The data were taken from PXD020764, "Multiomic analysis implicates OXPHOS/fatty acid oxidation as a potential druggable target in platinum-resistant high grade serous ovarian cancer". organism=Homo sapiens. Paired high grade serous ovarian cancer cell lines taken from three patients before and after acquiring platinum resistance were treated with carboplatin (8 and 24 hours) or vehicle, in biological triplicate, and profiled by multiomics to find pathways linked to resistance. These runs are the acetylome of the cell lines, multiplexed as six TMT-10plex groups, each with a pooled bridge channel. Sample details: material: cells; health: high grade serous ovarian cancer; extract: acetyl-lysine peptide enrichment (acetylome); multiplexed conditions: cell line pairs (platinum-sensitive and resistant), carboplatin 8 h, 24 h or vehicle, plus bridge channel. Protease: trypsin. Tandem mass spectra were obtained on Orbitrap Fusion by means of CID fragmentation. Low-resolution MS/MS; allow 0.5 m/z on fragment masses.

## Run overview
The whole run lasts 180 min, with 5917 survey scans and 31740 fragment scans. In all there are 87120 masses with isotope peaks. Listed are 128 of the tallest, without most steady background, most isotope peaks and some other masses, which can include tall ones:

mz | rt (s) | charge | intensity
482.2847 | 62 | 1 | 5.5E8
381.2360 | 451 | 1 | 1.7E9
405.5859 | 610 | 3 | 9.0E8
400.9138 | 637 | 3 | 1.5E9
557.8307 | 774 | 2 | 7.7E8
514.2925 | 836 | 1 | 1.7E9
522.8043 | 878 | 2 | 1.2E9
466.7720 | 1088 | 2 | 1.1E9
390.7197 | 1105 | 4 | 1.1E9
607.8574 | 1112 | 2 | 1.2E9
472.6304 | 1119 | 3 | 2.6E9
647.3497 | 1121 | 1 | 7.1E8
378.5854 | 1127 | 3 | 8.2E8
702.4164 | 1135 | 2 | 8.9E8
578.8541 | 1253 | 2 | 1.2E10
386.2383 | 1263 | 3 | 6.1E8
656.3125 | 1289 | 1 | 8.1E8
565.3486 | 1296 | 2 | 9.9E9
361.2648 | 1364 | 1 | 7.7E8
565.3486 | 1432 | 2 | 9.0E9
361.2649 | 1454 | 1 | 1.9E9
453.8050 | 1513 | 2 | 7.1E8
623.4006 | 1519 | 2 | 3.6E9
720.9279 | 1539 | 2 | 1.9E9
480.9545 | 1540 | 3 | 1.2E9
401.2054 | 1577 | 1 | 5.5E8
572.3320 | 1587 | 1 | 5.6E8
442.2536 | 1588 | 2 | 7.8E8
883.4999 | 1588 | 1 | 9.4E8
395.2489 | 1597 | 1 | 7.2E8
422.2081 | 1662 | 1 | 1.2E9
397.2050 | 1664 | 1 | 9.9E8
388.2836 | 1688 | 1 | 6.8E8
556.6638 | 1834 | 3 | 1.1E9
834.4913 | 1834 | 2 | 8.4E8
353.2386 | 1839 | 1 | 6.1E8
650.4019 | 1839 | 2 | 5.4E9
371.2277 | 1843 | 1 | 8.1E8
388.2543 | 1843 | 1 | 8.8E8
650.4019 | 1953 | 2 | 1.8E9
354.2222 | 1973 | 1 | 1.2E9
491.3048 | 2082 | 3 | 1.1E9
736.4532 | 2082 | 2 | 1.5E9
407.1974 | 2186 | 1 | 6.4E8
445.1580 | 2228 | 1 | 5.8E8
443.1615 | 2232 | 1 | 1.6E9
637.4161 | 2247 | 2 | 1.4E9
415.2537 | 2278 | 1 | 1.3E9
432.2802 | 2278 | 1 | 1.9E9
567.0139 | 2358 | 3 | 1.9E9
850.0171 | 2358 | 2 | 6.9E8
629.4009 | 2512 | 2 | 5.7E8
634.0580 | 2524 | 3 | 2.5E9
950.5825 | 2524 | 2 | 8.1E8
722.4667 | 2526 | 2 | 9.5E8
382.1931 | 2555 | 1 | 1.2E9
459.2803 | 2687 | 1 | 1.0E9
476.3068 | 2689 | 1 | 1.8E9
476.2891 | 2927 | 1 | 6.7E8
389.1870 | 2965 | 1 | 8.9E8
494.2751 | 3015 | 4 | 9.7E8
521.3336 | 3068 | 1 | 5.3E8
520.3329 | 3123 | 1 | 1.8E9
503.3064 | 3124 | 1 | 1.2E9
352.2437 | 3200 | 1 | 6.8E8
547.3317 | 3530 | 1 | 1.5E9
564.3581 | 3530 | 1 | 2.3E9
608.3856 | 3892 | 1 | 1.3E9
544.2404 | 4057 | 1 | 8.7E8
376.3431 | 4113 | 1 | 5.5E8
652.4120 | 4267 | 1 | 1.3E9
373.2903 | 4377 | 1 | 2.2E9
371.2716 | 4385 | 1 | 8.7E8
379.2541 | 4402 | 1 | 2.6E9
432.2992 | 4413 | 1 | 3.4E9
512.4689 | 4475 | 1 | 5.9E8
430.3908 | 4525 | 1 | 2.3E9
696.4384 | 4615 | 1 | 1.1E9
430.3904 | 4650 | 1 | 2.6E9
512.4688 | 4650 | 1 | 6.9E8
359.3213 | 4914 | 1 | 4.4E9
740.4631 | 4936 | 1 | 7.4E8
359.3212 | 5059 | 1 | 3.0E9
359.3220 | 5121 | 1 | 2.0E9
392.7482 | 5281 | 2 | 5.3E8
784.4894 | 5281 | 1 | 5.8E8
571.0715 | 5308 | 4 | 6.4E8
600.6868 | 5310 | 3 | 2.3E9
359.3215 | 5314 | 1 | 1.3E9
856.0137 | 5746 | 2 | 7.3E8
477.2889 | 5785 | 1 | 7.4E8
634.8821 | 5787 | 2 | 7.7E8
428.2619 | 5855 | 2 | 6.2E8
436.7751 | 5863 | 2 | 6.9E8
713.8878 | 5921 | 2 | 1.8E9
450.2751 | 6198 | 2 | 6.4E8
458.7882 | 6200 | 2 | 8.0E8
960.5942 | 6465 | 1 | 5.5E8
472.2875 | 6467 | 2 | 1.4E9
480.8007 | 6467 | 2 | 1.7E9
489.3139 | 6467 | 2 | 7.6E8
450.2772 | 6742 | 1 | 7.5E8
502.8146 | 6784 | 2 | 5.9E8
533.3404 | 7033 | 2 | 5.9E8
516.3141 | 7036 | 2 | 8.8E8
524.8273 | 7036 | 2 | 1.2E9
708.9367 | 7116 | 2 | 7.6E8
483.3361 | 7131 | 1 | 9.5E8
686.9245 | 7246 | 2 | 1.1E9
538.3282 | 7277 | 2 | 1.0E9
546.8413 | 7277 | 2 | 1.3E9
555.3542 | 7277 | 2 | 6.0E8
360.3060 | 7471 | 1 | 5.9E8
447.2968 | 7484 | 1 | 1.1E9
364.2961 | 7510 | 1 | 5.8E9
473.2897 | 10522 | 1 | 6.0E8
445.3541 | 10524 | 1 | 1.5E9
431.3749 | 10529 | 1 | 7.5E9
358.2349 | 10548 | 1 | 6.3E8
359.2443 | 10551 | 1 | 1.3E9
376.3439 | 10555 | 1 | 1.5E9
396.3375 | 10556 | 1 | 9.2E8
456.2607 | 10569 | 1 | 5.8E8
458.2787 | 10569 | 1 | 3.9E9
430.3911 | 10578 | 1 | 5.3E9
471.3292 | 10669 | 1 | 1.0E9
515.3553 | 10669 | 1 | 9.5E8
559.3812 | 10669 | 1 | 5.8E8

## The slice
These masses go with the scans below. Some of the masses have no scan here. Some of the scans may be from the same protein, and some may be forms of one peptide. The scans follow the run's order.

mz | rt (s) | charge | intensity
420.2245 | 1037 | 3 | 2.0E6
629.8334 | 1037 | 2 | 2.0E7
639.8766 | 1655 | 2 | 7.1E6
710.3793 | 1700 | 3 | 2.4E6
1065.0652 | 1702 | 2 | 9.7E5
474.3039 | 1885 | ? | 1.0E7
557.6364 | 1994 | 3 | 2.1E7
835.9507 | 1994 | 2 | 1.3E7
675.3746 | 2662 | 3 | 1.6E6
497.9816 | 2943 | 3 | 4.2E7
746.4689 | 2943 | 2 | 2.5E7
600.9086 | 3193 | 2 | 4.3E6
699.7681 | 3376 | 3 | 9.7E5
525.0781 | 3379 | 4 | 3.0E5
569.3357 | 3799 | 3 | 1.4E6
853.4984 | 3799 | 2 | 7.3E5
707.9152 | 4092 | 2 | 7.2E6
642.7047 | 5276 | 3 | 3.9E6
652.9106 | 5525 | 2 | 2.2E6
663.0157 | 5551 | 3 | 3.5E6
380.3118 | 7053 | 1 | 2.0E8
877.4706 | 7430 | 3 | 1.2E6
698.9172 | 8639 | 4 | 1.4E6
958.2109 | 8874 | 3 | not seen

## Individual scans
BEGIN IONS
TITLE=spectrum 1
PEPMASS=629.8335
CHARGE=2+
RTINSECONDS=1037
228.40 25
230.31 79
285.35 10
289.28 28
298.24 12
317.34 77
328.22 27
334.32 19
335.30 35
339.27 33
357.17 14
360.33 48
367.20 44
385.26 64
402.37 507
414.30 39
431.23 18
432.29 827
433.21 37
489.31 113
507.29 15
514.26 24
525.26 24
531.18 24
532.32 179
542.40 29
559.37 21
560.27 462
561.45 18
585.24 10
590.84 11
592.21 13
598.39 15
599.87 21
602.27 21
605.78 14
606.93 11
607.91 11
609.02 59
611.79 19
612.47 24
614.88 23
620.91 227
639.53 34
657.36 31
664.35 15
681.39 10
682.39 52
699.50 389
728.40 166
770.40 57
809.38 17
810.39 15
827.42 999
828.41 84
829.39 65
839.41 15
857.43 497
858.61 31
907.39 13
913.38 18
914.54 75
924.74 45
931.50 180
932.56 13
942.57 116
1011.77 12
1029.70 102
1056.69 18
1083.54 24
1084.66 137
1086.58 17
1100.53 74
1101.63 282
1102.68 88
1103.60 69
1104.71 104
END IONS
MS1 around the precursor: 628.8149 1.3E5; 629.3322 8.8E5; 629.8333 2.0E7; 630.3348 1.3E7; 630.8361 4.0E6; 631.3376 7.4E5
Assigned peaks: {"289.28": "a1", "317.34": "b1", "328.22": "y2-17", "385.26": "y3-17", "402.37": "y3", "432.29": "b2", "433.21": "b2 13C", "489.31": "b3", "514.26": "y4-17", "532.32": "a4", "542.40": "b4-18", "560.27": "b4", "561.45": "b4 13C", "620.91": "precursor-18^2", "639.53": "b5-18", "657.36": "b5", "682.39": "y6-17", "699.50": "y6", "728.40": "b6", "770.40": "y7", "827.42": "y8", "828.41": "y8 13C", "857.43": "b7", "858.61": "b7 13C", "914.54": "b8", "942.57": "y9", "1084.66": "b9"}
Suggested sequence: [+229.1629]-SDGAPAEGK[+42.0106]R
Confidence in the match: very high

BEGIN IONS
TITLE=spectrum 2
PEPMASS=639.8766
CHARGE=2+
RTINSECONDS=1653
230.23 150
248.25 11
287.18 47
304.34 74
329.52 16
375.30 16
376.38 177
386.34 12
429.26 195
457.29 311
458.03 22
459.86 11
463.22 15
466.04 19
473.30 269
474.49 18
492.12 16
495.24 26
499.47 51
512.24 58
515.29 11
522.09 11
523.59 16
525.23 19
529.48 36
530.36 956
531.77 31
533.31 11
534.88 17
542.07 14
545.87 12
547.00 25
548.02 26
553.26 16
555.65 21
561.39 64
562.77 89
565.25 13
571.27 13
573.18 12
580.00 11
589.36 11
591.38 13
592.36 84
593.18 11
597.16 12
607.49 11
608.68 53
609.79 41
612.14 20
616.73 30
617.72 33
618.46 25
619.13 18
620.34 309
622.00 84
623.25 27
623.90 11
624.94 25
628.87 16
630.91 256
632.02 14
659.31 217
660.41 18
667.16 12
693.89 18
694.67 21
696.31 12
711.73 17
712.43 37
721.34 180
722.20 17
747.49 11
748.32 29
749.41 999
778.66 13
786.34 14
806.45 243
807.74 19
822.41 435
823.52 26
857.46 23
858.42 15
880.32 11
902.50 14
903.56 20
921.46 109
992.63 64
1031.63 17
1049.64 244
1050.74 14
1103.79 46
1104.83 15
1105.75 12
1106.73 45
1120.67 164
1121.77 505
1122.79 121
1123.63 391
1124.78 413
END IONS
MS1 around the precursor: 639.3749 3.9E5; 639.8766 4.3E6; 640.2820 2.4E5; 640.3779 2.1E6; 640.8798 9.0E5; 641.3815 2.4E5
Assigned peaks: {"287.18": "b1", "376.38": "y1", "429.26": "a2", "457.29": "b2", "473.30": "y2", "474.49": "y2 13C", "512.24": "y3-18", "530.36": "y3", "592.36": "a3", "620.34": "b3", "630.91": "precursor-18^2", "659.31": "y4", "660.41": "y4 13C", "721.34": "a4", "749.41": "b4", "806.45": "b5", "822.41": "y5", "823.52": "y5 13C", "903.56": "b6", "992.63": "y6"}
Suggested sequence: [+229.1629]-GK[+42.0106]YEGPK[+229.1629]
Confidence in the match: very high

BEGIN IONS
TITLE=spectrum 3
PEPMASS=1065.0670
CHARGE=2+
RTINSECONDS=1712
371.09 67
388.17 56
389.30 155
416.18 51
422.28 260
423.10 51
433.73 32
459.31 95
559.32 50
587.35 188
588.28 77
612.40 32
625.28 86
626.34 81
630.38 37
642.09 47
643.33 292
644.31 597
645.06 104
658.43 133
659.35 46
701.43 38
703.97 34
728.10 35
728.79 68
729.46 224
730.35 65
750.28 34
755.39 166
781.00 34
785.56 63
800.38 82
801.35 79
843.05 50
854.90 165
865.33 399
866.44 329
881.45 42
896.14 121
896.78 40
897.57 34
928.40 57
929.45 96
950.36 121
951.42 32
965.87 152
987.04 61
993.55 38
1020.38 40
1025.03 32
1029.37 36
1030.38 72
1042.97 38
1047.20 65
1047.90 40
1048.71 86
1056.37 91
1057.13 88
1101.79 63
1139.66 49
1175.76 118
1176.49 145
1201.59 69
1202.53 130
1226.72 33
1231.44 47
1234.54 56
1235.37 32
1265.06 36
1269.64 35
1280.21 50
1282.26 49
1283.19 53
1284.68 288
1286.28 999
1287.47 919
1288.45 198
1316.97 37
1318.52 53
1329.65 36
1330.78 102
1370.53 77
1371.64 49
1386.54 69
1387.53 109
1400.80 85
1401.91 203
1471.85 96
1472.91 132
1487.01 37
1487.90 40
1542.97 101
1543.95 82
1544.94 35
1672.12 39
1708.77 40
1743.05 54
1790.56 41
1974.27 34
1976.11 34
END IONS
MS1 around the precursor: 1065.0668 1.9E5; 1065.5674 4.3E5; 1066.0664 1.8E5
Assigned peaks: {"388.17": "b2", "416.18": "y3", "459.31": "b3", "559.32": "a4", "587.35": "b4", "588.28": "b4 13C", "625.28": "y5-18", "630.38": "a5", "643.33": "y5", "658.43": "b5", "659.35": "b5 13C", "701.43": "a6", "729.46": "b6", "730.35": "b6 13C", "785.56": "y7", "800.38": "b7", "881.45": "y8-18", "928.40": "b8", "1056.37": "precursor-18^2", "1201.59": "y11", "1329.65": "y12", "1400.80": "y13", "1471.85": "y14", "1542.97": "y15", "1543.95": "y15 13C"}
Suggested sequence: [+229.1629]-SAAQAAAQTNSNAAGK[+42.0106]QLR
Confidence in the match: high

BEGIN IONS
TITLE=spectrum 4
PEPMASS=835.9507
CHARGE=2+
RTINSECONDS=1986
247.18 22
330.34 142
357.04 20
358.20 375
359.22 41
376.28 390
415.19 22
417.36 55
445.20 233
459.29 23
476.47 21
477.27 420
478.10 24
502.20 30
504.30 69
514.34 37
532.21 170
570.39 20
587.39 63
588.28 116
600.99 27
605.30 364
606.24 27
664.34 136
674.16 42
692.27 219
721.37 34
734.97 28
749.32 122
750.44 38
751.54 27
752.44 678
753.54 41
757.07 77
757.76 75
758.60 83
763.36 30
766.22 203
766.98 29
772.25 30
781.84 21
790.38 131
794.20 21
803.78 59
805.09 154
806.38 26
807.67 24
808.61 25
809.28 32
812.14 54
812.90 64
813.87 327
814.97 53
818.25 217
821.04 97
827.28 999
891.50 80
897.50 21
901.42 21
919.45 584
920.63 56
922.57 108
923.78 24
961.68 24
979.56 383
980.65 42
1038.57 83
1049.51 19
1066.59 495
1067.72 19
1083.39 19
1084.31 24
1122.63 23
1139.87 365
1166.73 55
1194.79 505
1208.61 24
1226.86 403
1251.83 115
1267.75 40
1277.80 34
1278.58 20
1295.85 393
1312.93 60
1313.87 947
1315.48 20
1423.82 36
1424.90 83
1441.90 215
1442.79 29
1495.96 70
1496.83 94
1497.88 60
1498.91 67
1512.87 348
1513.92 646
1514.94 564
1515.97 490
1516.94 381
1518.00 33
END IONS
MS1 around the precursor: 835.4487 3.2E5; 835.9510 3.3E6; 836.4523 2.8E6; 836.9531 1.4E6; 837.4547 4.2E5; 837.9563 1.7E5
Assigned peaks: {"330.34": "a1", "358.20": "b1", "376.28": "y1", "417.36": "a2", "445.20": "b2", "459.29": "y2-18", "477.27": "y2", "478.10": "y2 13C", "504.30": "a3", "514.34": "b3-18", "532.21": "b3", "587.39": "y3-18", "588.28": "y3-17", "605.30": "y3", "606.24": "y3 13C", "664.34": "a4", "692.27": "b4", "721.37": "a5", "749.32": "b5", "750.44": "b5 13C", "752.44": "y4", "753.54": "y4 13C", "827.28": "precursor-18^2", "891.50": "a6", "901.42": "b6-18", "919.45": "b6", "920.63": "b6 13C", "922.57": "y5", "961.68": "y6-18", "979.56": "y6", "980.65": "y6 13C", "1038.57": "a7", "1049.51": "b7-17", "1066.59": "b7", "1067.72": "b7 13C", "1122.63": "y7-17", "1139.87": "y7", "1194.79": "b8", "1208.61": "y8-18", "1226.86": "y8", "1295.85": "b9", "1313.87": "y9"}
Suggested sequence: [+229.1629]-QSSC[+57.0215]GK[+42.0106]FQTK[+229.1629]
Confidence in the match: very high

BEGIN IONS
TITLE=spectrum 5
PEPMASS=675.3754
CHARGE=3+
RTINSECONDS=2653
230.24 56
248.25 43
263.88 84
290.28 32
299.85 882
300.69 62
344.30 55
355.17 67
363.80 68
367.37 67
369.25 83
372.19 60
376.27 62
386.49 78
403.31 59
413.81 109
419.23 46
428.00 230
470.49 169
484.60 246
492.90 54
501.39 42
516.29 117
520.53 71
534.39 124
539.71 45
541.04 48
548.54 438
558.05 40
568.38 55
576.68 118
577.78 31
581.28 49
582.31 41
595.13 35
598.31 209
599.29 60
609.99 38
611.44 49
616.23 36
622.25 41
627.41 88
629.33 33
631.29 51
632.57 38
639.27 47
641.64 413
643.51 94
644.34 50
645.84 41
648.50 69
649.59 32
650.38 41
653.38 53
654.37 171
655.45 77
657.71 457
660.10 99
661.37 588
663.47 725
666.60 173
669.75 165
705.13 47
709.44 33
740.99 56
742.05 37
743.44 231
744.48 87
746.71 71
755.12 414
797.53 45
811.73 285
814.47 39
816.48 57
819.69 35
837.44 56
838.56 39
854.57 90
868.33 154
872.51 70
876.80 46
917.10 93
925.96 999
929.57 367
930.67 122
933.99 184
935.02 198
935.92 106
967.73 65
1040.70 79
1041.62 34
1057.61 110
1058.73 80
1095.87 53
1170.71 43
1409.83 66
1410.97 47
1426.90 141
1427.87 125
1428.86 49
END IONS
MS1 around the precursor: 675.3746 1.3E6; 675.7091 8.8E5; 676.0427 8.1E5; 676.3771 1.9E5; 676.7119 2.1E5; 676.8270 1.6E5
Assigned peaks: {"290.28": "y2", "299.85": "b3^2", "403.31": "y3", "484.60": "b6^2", "516.29": "y4", "548.54": "b7^2", "576.68": "b8^2 or y10-18^2", "598.31": "b3", "599.29": "b3 13C", "641.64": "b9^2", "709.44": "b4-17", "743.44": "y6", "744.48": "y6 13C", "755.12": "b11^2", "811.73": "b12^2", "837.44": "b5-17", "838.56": "b5-17 13C", "854.57": "b5", "868.33": "b13^2", "872.51": "y7", "925.96": "b14^2", "929.57": "y8", "930.67": "y8 13C", "967.73": "b6", "1057.61": "y9", "1058.73": "y9 13C", "1170.71": "y10", "1426.90": "y12", "1427.87": "y12 13C"}
Suggested sequence: [+229.1629]-RPDQQLQGEGK[+42.0106]IIDR
Confidence in the match: very high

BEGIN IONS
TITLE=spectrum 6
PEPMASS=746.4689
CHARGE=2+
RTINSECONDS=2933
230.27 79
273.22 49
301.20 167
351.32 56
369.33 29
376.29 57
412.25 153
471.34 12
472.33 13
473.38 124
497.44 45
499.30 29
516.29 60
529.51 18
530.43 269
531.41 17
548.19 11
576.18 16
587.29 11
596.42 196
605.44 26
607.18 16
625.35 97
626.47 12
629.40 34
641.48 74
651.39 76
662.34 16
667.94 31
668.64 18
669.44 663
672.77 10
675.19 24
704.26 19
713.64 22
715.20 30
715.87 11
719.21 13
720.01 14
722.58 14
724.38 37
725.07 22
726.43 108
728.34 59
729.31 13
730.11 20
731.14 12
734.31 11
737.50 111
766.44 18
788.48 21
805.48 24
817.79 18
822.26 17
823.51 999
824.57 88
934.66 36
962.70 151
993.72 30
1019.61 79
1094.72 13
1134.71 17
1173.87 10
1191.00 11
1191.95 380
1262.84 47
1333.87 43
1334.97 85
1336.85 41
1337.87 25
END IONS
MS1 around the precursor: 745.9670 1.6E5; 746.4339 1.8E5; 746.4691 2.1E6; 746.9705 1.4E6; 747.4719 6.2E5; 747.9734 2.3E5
Assigned peaks: {"273.22": "a1", "301.20": "b1", "376.29": "y1", "412.25": "y6^2", "473.38": "y2", "497.44": "y7^2", "499.30": "b3", "530.43": "y3", "531.41": "y3 13C", "596.42": "y9^2", "629.40": "y4", "641.48": "a4", "651.39": "b4-18", "669.44": "b4", "726.43": "y5", "737.50": "precursor-18^2", "766.44": "b5", "805.48": "y6-18", "823.51": "y6", "824.57": "y6 13C", "934.66": "a7", "962.70": "b7", "993.72": "y7", "1019.61": "b8", "1191.95": "y9"}
Suggested sequence: [+229.1629]-APTK[+42.0106]PPVGPK[+229.1629]
Confidence in the match: very high

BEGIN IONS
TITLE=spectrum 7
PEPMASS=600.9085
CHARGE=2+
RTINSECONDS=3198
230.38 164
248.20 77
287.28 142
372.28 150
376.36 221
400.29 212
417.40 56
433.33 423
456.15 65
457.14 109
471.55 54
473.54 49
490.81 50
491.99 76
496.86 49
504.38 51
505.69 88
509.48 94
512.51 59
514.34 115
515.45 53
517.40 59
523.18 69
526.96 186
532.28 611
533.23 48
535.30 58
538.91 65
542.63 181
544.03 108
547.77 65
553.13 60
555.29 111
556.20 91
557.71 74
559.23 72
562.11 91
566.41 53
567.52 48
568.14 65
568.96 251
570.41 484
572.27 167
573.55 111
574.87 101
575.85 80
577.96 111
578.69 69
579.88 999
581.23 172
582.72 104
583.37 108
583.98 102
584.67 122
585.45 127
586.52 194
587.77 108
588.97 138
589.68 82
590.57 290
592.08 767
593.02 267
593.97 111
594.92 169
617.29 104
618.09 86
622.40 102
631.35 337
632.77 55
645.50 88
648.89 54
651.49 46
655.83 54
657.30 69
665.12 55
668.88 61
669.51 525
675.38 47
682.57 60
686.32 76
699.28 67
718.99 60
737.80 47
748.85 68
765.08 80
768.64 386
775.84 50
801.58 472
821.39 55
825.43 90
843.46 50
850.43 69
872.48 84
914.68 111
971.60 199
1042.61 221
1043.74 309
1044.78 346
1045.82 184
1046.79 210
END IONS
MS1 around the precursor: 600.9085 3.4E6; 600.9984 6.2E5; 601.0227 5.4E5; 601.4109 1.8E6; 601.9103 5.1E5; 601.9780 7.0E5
Assigned peaks: {"287.28": "b1", "372.28": "a2", "376.36": "y1", "400.29": "b2", "433.33": "y2", "514.34": "y3-18", "532.28": "y3", "533.23": "y3 13C", "570.41": "b3", "592.08": "precursor-18^2", "631.35": "y4", "651.49": "b4-18", "669.51": "b4", "768.64": "b5", "801.58": "y5", "825.43": "b6", "914.68": "y6"}
Suggested sequence: [+229.1629]-GIK[+42.0106]VVGK[+229.1629]
Confidence in the match: very high

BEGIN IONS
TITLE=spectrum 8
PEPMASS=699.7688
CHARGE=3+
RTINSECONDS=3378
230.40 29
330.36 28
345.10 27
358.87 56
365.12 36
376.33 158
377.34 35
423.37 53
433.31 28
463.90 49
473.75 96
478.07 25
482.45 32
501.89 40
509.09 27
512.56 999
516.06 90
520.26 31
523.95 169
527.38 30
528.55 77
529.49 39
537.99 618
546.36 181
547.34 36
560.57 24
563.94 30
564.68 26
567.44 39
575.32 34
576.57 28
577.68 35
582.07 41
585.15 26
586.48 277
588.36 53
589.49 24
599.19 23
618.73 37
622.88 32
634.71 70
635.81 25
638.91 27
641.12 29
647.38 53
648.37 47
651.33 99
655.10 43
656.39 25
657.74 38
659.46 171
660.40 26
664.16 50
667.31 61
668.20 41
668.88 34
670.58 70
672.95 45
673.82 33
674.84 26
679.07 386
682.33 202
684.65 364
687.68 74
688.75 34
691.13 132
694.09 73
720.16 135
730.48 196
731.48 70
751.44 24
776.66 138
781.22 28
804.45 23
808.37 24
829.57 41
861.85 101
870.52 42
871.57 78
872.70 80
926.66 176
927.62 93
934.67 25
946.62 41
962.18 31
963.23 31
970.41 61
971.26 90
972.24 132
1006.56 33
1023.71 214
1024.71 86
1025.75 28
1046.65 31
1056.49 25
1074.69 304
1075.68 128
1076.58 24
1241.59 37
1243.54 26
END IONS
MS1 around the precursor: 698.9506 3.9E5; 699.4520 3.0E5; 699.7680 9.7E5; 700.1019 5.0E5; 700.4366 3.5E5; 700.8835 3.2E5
Assigned peaks: {"376.33": "y1", "377.34": "y1 13C", "463.90": "y6^2", "473.75": "b4^2", "512.56": "y7^2", "537.99": "b5^2", "546.36": "y2", "547.34": "y2 13C", "586.48": "b6^2", "659.46": "y3", "660.40": "y3 13C", "684.65": "b8^2", "720.16": "b9^2", "730.48": "y4", "731.48": "y4 13C", "776.66": "b10^2", "829.57": "y5", "861.85": "b11^2", "926.66": "y6", "927.62": "y6 13C", "946.62": "b4", "1023.71": "y7", "1024.71": "y7 13C", "1074.69": "b5", "1075.68": "b5 13C"}
Suggested sequence: [+229.1629]-K[+229.1629]EETQPPVALK[+42.0106]K[+229.1629]
Confidence in the match: very high

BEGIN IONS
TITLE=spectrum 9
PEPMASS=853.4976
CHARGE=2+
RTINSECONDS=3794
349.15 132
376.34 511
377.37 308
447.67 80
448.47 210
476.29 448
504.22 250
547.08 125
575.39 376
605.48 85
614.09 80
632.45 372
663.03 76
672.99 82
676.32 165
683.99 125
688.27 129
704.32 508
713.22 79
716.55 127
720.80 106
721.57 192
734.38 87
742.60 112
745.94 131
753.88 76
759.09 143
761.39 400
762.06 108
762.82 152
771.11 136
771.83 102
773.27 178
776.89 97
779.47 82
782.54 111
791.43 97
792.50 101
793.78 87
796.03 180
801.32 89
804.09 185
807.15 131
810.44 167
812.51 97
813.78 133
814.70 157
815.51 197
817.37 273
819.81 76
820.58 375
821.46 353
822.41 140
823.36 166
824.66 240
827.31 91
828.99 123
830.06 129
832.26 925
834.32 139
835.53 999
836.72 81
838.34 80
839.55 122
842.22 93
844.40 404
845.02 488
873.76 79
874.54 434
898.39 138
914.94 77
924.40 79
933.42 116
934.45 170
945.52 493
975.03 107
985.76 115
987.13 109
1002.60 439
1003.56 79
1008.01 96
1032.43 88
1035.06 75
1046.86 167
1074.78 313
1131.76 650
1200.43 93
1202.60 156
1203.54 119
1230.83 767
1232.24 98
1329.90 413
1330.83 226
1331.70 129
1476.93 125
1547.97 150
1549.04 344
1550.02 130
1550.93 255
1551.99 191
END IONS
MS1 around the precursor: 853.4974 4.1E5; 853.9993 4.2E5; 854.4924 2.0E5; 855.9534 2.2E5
Assigned peaks: {"349.15": "a1", "376.34": "y1", "448.47": "a2", "476.29": "b2", "504.22": "y2", "575.39": "b3", "632.45": "y3", "704.32": "b4", "761.39": "y4", "815.51": "y5-17", "832.26": "y5", "844.40": "precursor-18^2", "874.54": "b5", "945.52": "b6", "1002.60": "y6", "1003.56": "y6 13C", "1074.78": "b7", "1131.76": "y7", "1202.60": "b8", "1203.54": "b8 13C", "1230.83": "y8", "1329.90": "y9"}
Suggested sequence: [+229.1629]-FVVEK[+42.0106]AEQQK[+229.1629]
Confidence in the match: very high

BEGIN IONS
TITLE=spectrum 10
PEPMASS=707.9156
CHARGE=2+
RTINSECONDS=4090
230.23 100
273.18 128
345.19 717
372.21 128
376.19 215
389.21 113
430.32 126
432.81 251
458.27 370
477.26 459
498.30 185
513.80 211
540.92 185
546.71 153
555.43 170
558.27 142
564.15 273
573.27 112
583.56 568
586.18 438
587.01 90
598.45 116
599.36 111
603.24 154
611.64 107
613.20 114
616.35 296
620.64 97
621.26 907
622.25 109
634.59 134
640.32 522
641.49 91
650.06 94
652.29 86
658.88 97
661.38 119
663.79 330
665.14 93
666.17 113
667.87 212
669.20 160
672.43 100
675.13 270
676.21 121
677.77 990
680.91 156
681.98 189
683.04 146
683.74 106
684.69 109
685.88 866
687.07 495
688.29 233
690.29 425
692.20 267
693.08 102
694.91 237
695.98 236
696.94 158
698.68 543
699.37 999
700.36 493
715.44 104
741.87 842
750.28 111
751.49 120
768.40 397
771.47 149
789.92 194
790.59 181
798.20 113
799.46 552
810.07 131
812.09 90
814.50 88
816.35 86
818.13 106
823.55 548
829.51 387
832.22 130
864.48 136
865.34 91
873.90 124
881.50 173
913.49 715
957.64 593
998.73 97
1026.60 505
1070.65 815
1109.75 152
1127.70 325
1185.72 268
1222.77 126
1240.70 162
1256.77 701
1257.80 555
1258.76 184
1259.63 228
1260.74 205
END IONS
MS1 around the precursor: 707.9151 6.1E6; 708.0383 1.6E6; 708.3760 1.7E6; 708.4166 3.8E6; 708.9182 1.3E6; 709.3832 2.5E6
Assigned peaks: {"345.19": "b1", "372.21": "y3-17", "389.21": "y3", "430.32": "a2", "458.27": "b2", "558.27": "a3", "616.35": "y5", "672.43": "a4", "698.68": "precursor-18^2", "715.44": "y6", "799.46": "b5", "829.51": "y7", "913.49": "b6", "957.64": "y8", "1026.60": "b7", "1070.65": "y9", "1127.70": "b8", "1222.77": "b9-18", "1240.70": "b9"}
Suggested sequence: [+229.1629]-DLQNVNITLR
Confidence in the match: very high

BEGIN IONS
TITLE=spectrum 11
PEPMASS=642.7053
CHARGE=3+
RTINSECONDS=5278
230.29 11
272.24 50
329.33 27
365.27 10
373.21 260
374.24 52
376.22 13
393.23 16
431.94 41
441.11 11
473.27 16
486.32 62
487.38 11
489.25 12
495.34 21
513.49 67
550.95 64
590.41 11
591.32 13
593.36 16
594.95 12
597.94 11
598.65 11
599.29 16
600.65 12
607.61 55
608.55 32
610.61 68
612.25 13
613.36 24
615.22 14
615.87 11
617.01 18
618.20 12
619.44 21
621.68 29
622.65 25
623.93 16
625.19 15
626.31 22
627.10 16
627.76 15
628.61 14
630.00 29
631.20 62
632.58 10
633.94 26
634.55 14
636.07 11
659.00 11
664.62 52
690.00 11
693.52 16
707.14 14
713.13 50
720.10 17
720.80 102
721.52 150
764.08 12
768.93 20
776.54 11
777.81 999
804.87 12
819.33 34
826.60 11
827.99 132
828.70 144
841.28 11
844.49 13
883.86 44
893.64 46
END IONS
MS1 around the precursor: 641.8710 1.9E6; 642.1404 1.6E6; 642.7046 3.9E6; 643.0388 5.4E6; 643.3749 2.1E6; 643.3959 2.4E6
Assigned peaks: {"272.24": "y2", "373.21": "y3", "374.24": "y3 13C", "486.32": "y4", "487.38": "y4 13C", "550.95": "b8^2", "607.61": "b9^2", "664.62": "b10^2", "720.80": "b11^2", "777.81": "b12^2", "827.99": "b13^2"}
Suggested sequence: [+229.1629]-HVLEATYGINIITPR
Confidence in the match: very high

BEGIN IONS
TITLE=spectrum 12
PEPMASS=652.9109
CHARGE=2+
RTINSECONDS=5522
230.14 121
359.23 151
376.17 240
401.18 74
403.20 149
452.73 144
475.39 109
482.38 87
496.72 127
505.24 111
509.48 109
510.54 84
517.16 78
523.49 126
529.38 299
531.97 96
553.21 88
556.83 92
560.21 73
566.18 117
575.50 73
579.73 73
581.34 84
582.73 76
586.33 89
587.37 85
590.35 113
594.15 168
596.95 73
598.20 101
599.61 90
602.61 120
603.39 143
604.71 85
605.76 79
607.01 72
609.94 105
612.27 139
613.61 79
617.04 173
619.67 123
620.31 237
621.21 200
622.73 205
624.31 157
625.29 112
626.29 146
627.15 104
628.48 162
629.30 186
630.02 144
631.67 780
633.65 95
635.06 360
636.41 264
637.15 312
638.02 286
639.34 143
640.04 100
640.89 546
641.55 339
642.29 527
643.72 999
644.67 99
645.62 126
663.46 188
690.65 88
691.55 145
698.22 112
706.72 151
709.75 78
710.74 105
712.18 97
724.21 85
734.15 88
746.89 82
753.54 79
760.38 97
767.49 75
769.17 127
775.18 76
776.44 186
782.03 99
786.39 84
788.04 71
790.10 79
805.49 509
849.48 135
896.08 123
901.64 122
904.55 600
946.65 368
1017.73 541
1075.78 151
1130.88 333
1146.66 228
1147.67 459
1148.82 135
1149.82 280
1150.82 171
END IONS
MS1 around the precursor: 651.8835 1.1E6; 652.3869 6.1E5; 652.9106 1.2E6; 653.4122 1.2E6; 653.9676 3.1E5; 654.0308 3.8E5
Assigned peaks: {"359.23": "b1", "401.18": "y3", "529.38": "b2", "642.29": "b3", "643.72": "precursor-18^2", "663.46": "y5", "776.44": "y6", "805.49": "b4", "904.55": "b5", "946.65": "y7", "1017.73": "b6", "1130.88": "b7"}
Suggested sequence: [+229.1629]-EK[+42.0106]IYVLLR
Confidence in the match: very high

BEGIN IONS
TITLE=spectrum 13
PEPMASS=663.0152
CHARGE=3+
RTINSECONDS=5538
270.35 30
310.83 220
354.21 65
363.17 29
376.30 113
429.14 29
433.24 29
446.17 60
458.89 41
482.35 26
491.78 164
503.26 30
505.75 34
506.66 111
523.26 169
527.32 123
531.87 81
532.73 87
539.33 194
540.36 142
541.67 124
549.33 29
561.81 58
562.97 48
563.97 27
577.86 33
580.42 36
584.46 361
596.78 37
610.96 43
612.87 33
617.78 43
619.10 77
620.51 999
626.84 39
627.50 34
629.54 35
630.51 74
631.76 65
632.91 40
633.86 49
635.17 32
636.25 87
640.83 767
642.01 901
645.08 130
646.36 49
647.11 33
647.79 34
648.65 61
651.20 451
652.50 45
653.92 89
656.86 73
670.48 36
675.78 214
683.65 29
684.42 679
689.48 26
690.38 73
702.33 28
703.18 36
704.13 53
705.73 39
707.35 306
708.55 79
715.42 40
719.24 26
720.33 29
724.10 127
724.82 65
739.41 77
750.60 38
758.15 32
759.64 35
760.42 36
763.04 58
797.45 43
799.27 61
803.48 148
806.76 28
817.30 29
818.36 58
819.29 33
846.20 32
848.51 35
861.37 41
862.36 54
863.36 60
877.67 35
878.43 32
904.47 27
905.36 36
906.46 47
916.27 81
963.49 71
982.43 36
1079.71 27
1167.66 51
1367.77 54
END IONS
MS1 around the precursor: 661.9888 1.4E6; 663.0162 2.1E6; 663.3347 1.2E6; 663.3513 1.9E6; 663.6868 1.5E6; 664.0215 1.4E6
Assigned peaks: no ion series assigned
Suggested sequence: not identified

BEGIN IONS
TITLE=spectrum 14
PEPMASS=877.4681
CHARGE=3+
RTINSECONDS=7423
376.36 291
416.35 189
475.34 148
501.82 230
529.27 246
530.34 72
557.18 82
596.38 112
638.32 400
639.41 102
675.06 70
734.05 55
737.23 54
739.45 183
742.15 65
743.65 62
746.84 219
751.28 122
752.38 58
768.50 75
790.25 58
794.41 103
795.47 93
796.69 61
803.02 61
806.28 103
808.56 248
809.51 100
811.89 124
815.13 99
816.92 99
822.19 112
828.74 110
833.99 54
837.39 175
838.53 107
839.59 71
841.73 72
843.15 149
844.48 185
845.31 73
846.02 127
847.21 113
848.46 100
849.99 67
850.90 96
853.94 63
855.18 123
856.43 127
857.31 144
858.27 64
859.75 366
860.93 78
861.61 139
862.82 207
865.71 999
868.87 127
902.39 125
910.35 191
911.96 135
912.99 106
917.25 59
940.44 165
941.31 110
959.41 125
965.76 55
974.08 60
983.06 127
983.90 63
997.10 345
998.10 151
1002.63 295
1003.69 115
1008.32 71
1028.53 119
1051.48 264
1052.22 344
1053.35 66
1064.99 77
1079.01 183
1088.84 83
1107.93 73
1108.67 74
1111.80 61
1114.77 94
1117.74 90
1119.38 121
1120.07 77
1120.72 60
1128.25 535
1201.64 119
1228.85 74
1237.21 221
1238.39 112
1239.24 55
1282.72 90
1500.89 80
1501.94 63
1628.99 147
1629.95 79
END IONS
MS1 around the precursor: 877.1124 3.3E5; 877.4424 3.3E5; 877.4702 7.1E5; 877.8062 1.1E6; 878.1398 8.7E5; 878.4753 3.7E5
Assigned peaks: {"376.36": "y1", "416.35": "b1", "475.34": "y2", "501.82": "y7^2", "529.27": "b2", "530.34": "b2 13C", "638.32": "y3", "639.41": "y3 13C", "675.06": "y10^2", "739.45": "b4", "742.15": "b10-18^2", "751.28": "b10^2 or y4", "808.56": "y5", "809.51": "y5 13C", "815.13": "b11^2", "865.71": "y6", "902.39": "b5", "911.96": "b13^2", "940.44": "b14^2", "959.41": "b6", "997.10": "b15^2", "1002.63": "y7", "1003.69": "y7 13C", "1051.48": "y16^2", "1079.01": "b16^2", "1128.25": "b17^2", "1201.64": "y9", "1282.72": "b8", "1500.89": "b10", "1501.94": "b10 13C", "1628.99": "b11", "1629.95": "b11 13C"}
Suggested sequence: [+229.1629]-WLPLYGC[+57.0215]YFAQHGGIYVK[+229.1629]
Confidence in the match: very high

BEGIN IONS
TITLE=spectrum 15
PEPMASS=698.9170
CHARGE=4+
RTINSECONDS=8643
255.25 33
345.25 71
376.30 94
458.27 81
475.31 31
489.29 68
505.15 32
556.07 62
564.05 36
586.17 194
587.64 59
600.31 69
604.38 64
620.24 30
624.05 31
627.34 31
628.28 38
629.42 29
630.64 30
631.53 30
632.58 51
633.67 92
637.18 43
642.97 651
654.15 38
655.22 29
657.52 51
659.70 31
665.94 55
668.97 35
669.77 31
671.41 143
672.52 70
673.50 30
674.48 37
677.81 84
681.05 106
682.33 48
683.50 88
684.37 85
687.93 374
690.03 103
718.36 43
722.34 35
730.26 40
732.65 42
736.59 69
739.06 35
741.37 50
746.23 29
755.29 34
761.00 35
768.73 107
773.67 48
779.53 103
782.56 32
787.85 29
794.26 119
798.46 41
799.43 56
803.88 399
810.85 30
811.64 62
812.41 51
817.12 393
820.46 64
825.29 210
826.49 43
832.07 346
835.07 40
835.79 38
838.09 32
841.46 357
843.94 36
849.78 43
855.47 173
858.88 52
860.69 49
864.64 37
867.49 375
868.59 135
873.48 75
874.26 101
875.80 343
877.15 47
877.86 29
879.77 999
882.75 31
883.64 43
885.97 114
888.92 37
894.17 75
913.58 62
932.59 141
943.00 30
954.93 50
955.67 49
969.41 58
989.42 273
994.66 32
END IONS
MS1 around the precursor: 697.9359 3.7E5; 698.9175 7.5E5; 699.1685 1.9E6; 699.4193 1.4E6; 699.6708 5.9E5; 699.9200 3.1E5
Against scan 10, this peptide measures about 1377.82 Da heavier. Recurring here: that scan's b1, b2, b5 and b6.
Assigned peaks: {"345.25": "b1", "458.27": "b2", "586.17": "b3 or y10^2", "600.31": "y5", "671.41": "y6", "672.52": "y6 13C", "690.03": "y12-18^2 or b10-18^2", "799.43": "b5", "817.12": "y21^3", "841.46": "b20^3", "867.49": "y8", "868.59": "y8 13C", "885.97": "b13^2", "913.58": "b6"}
Suggested sequence: [+229.1629]-DLQNVNITLRILFRPVASQLPR
Confidence in the match: very high

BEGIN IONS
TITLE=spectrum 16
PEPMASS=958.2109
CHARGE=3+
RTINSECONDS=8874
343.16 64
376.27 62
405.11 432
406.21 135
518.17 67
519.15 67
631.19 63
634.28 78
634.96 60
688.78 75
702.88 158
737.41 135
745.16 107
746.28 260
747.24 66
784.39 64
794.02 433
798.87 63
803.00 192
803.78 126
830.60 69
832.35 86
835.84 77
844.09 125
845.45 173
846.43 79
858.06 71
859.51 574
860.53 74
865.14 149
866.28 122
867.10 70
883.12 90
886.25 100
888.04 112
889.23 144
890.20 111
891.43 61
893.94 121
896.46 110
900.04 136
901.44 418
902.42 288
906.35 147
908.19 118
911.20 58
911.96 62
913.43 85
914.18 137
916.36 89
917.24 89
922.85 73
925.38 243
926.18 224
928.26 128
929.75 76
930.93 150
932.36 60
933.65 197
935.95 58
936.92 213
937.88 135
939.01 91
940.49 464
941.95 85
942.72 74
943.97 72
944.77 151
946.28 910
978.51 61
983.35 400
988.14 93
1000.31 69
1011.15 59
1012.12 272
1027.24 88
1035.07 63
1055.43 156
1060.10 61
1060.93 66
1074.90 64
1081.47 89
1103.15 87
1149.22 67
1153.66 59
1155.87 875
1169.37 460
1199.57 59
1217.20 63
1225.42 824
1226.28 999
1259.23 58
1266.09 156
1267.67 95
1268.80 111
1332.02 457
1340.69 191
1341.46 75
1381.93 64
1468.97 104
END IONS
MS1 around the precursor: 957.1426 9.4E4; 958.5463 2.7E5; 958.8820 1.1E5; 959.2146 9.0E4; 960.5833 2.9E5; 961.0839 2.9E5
Assigned peaks: {"343.16": "b1", "634.96": "y12^2", "702.88": "b10^2", "794.02": "b12-18^2", "803.00": "b12^2", "859.51": "b13^2", "908.19": "b14^2 or y17-18^2", "917.24": "y17^2", "1055.43": "y19^2", "1155.87": "y11 or b20-18^2", "1217.20": "y22^2", "1266.09": "y23^2", "1267.67": "b9", "1268.80": "y12", "1381.93": "y13", "1468.97": "y14"}
Suggested sequence: [+229.1629]-IPLNPYLNLHSLLPASNLAGK[+42.0106]EAR
Confidence in the match: high
Alternatives: [+229.1629]-IPLNPYLLNHSLLPASNLAGK[+42.0106]EAR [very low]
Two adjacent residues could be the other way round.

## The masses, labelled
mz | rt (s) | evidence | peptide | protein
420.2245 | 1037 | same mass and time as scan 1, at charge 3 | [+229.1629]-SDGAPAEGK[+42.0106]R | THOC5
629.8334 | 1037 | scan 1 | [+229.1629]-SDGAPAEGK[+42.0106]R | THOC5
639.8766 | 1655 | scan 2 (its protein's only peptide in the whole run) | [+229.1629]-GK[+42.0106]YEGPK[+229.1629] | NT5DC1 (rests on one peptide)
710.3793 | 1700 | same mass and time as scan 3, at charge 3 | [+229.1629]-SAAQAAAQTNSNAAGK[+42.0106]QLR | SERBP1
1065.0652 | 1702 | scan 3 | [+229.1629]-SAAQAAAQTNSNAAGK[+42.0106]QLR | SERBP1
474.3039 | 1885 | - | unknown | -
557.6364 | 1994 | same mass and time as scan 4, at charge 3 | [+229.1629]-QSSC[+57.0215]GK[+42.0106]FQTK[+229.1629] | DDX24
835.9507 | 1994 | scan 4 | [+229.1629]-QSSC[+57.0215]GK[+42.0106]FQTK[+229.1629] | DDX24
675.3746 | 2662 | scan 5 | [+229.1629]-RPDQQLQGEGK[+42.0106]IIDR | SERBP1
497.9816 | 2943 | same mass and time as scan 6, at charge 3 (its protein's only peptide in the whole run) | [+229.1629]-APTK[+42.0106]PPVGPK[+229.1629] | EAF1 (rests on one peptide)
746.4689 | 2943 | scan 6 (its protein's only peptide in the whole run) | [+229.1629]-APTK[+42.0106]PPVGPK[+229.1629] | EAF1 (rests on one peptide)
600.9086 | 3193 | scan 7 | [+229.1629]-GIK[+42.0106]VVGK[+229.1629] | DDX24
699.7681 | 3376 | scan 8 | [+229.1629]-K[+229.1629]EETQPPVALK[+42.0106]K[+229.1629] | SERBP1
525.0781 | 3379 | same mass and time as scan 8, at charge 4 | [+229.1629]-K[+229.1629]EETQPPVALK[+42.0106]K[+229.1629] | SERBP1
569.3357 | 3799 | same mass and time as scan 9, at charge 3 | [+229.1629]-FVVEK[+42.0106]AEQQK[+229.1629] | PHB1
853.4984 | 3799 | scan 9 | [+229.1629]-FVVEK[+42.0106]AEQQK[+229.1629] | PHB1
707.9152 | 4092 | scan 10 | [+229.1629]-DLQNVNITLR | PHB1
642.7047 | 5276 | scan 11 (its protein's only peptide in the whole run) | [+229.1629]-HVLEATYGINIITPR | LSG1 (rests on one peptide)
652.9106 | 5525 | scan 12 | [+229.1629]-EK[+42.0106]IYVLLR | ERH
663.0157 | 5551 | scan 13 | unknown | -
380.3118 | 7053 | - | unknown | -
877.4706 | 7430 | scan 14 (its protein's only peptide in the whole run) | [+229.1629]-WLPLYGC[+57.0215]YFAQHGGIYVK[+229.1629] | AGPAT5 (rests on one peptide)
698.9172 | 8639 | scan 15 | [+229.1629]-DLQNVNITLRILFRPVASQLPR | PHB1
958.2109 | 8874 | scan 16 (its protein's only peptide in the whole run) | [+229.1629]-IPLNPYLNLHSLLPASNLAGK[+42.0106]EAR | RAVER1 (rests on one peptide)

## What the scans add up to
- Scans 3, 5 and 8: 3 peptides of SERPINE1 mRNA-binding protein 1 (SERBP1, Q8NC51). These scans cover residues 53-71, 92-103 and 112-126 of its 408 residues.
- Scans 4 and 7: 2 peptides of ATP-dependent RNA helicase DDX24 (DDX24, Q9GZR7). These scans cover residues 12-28 of its 859 residues.
- Scans 9, 10 and 15: 3 peptides of Prohibitin 1 (PHB1, P35232). These scans cover residues 84-105 and 198-207 of its 272 residues.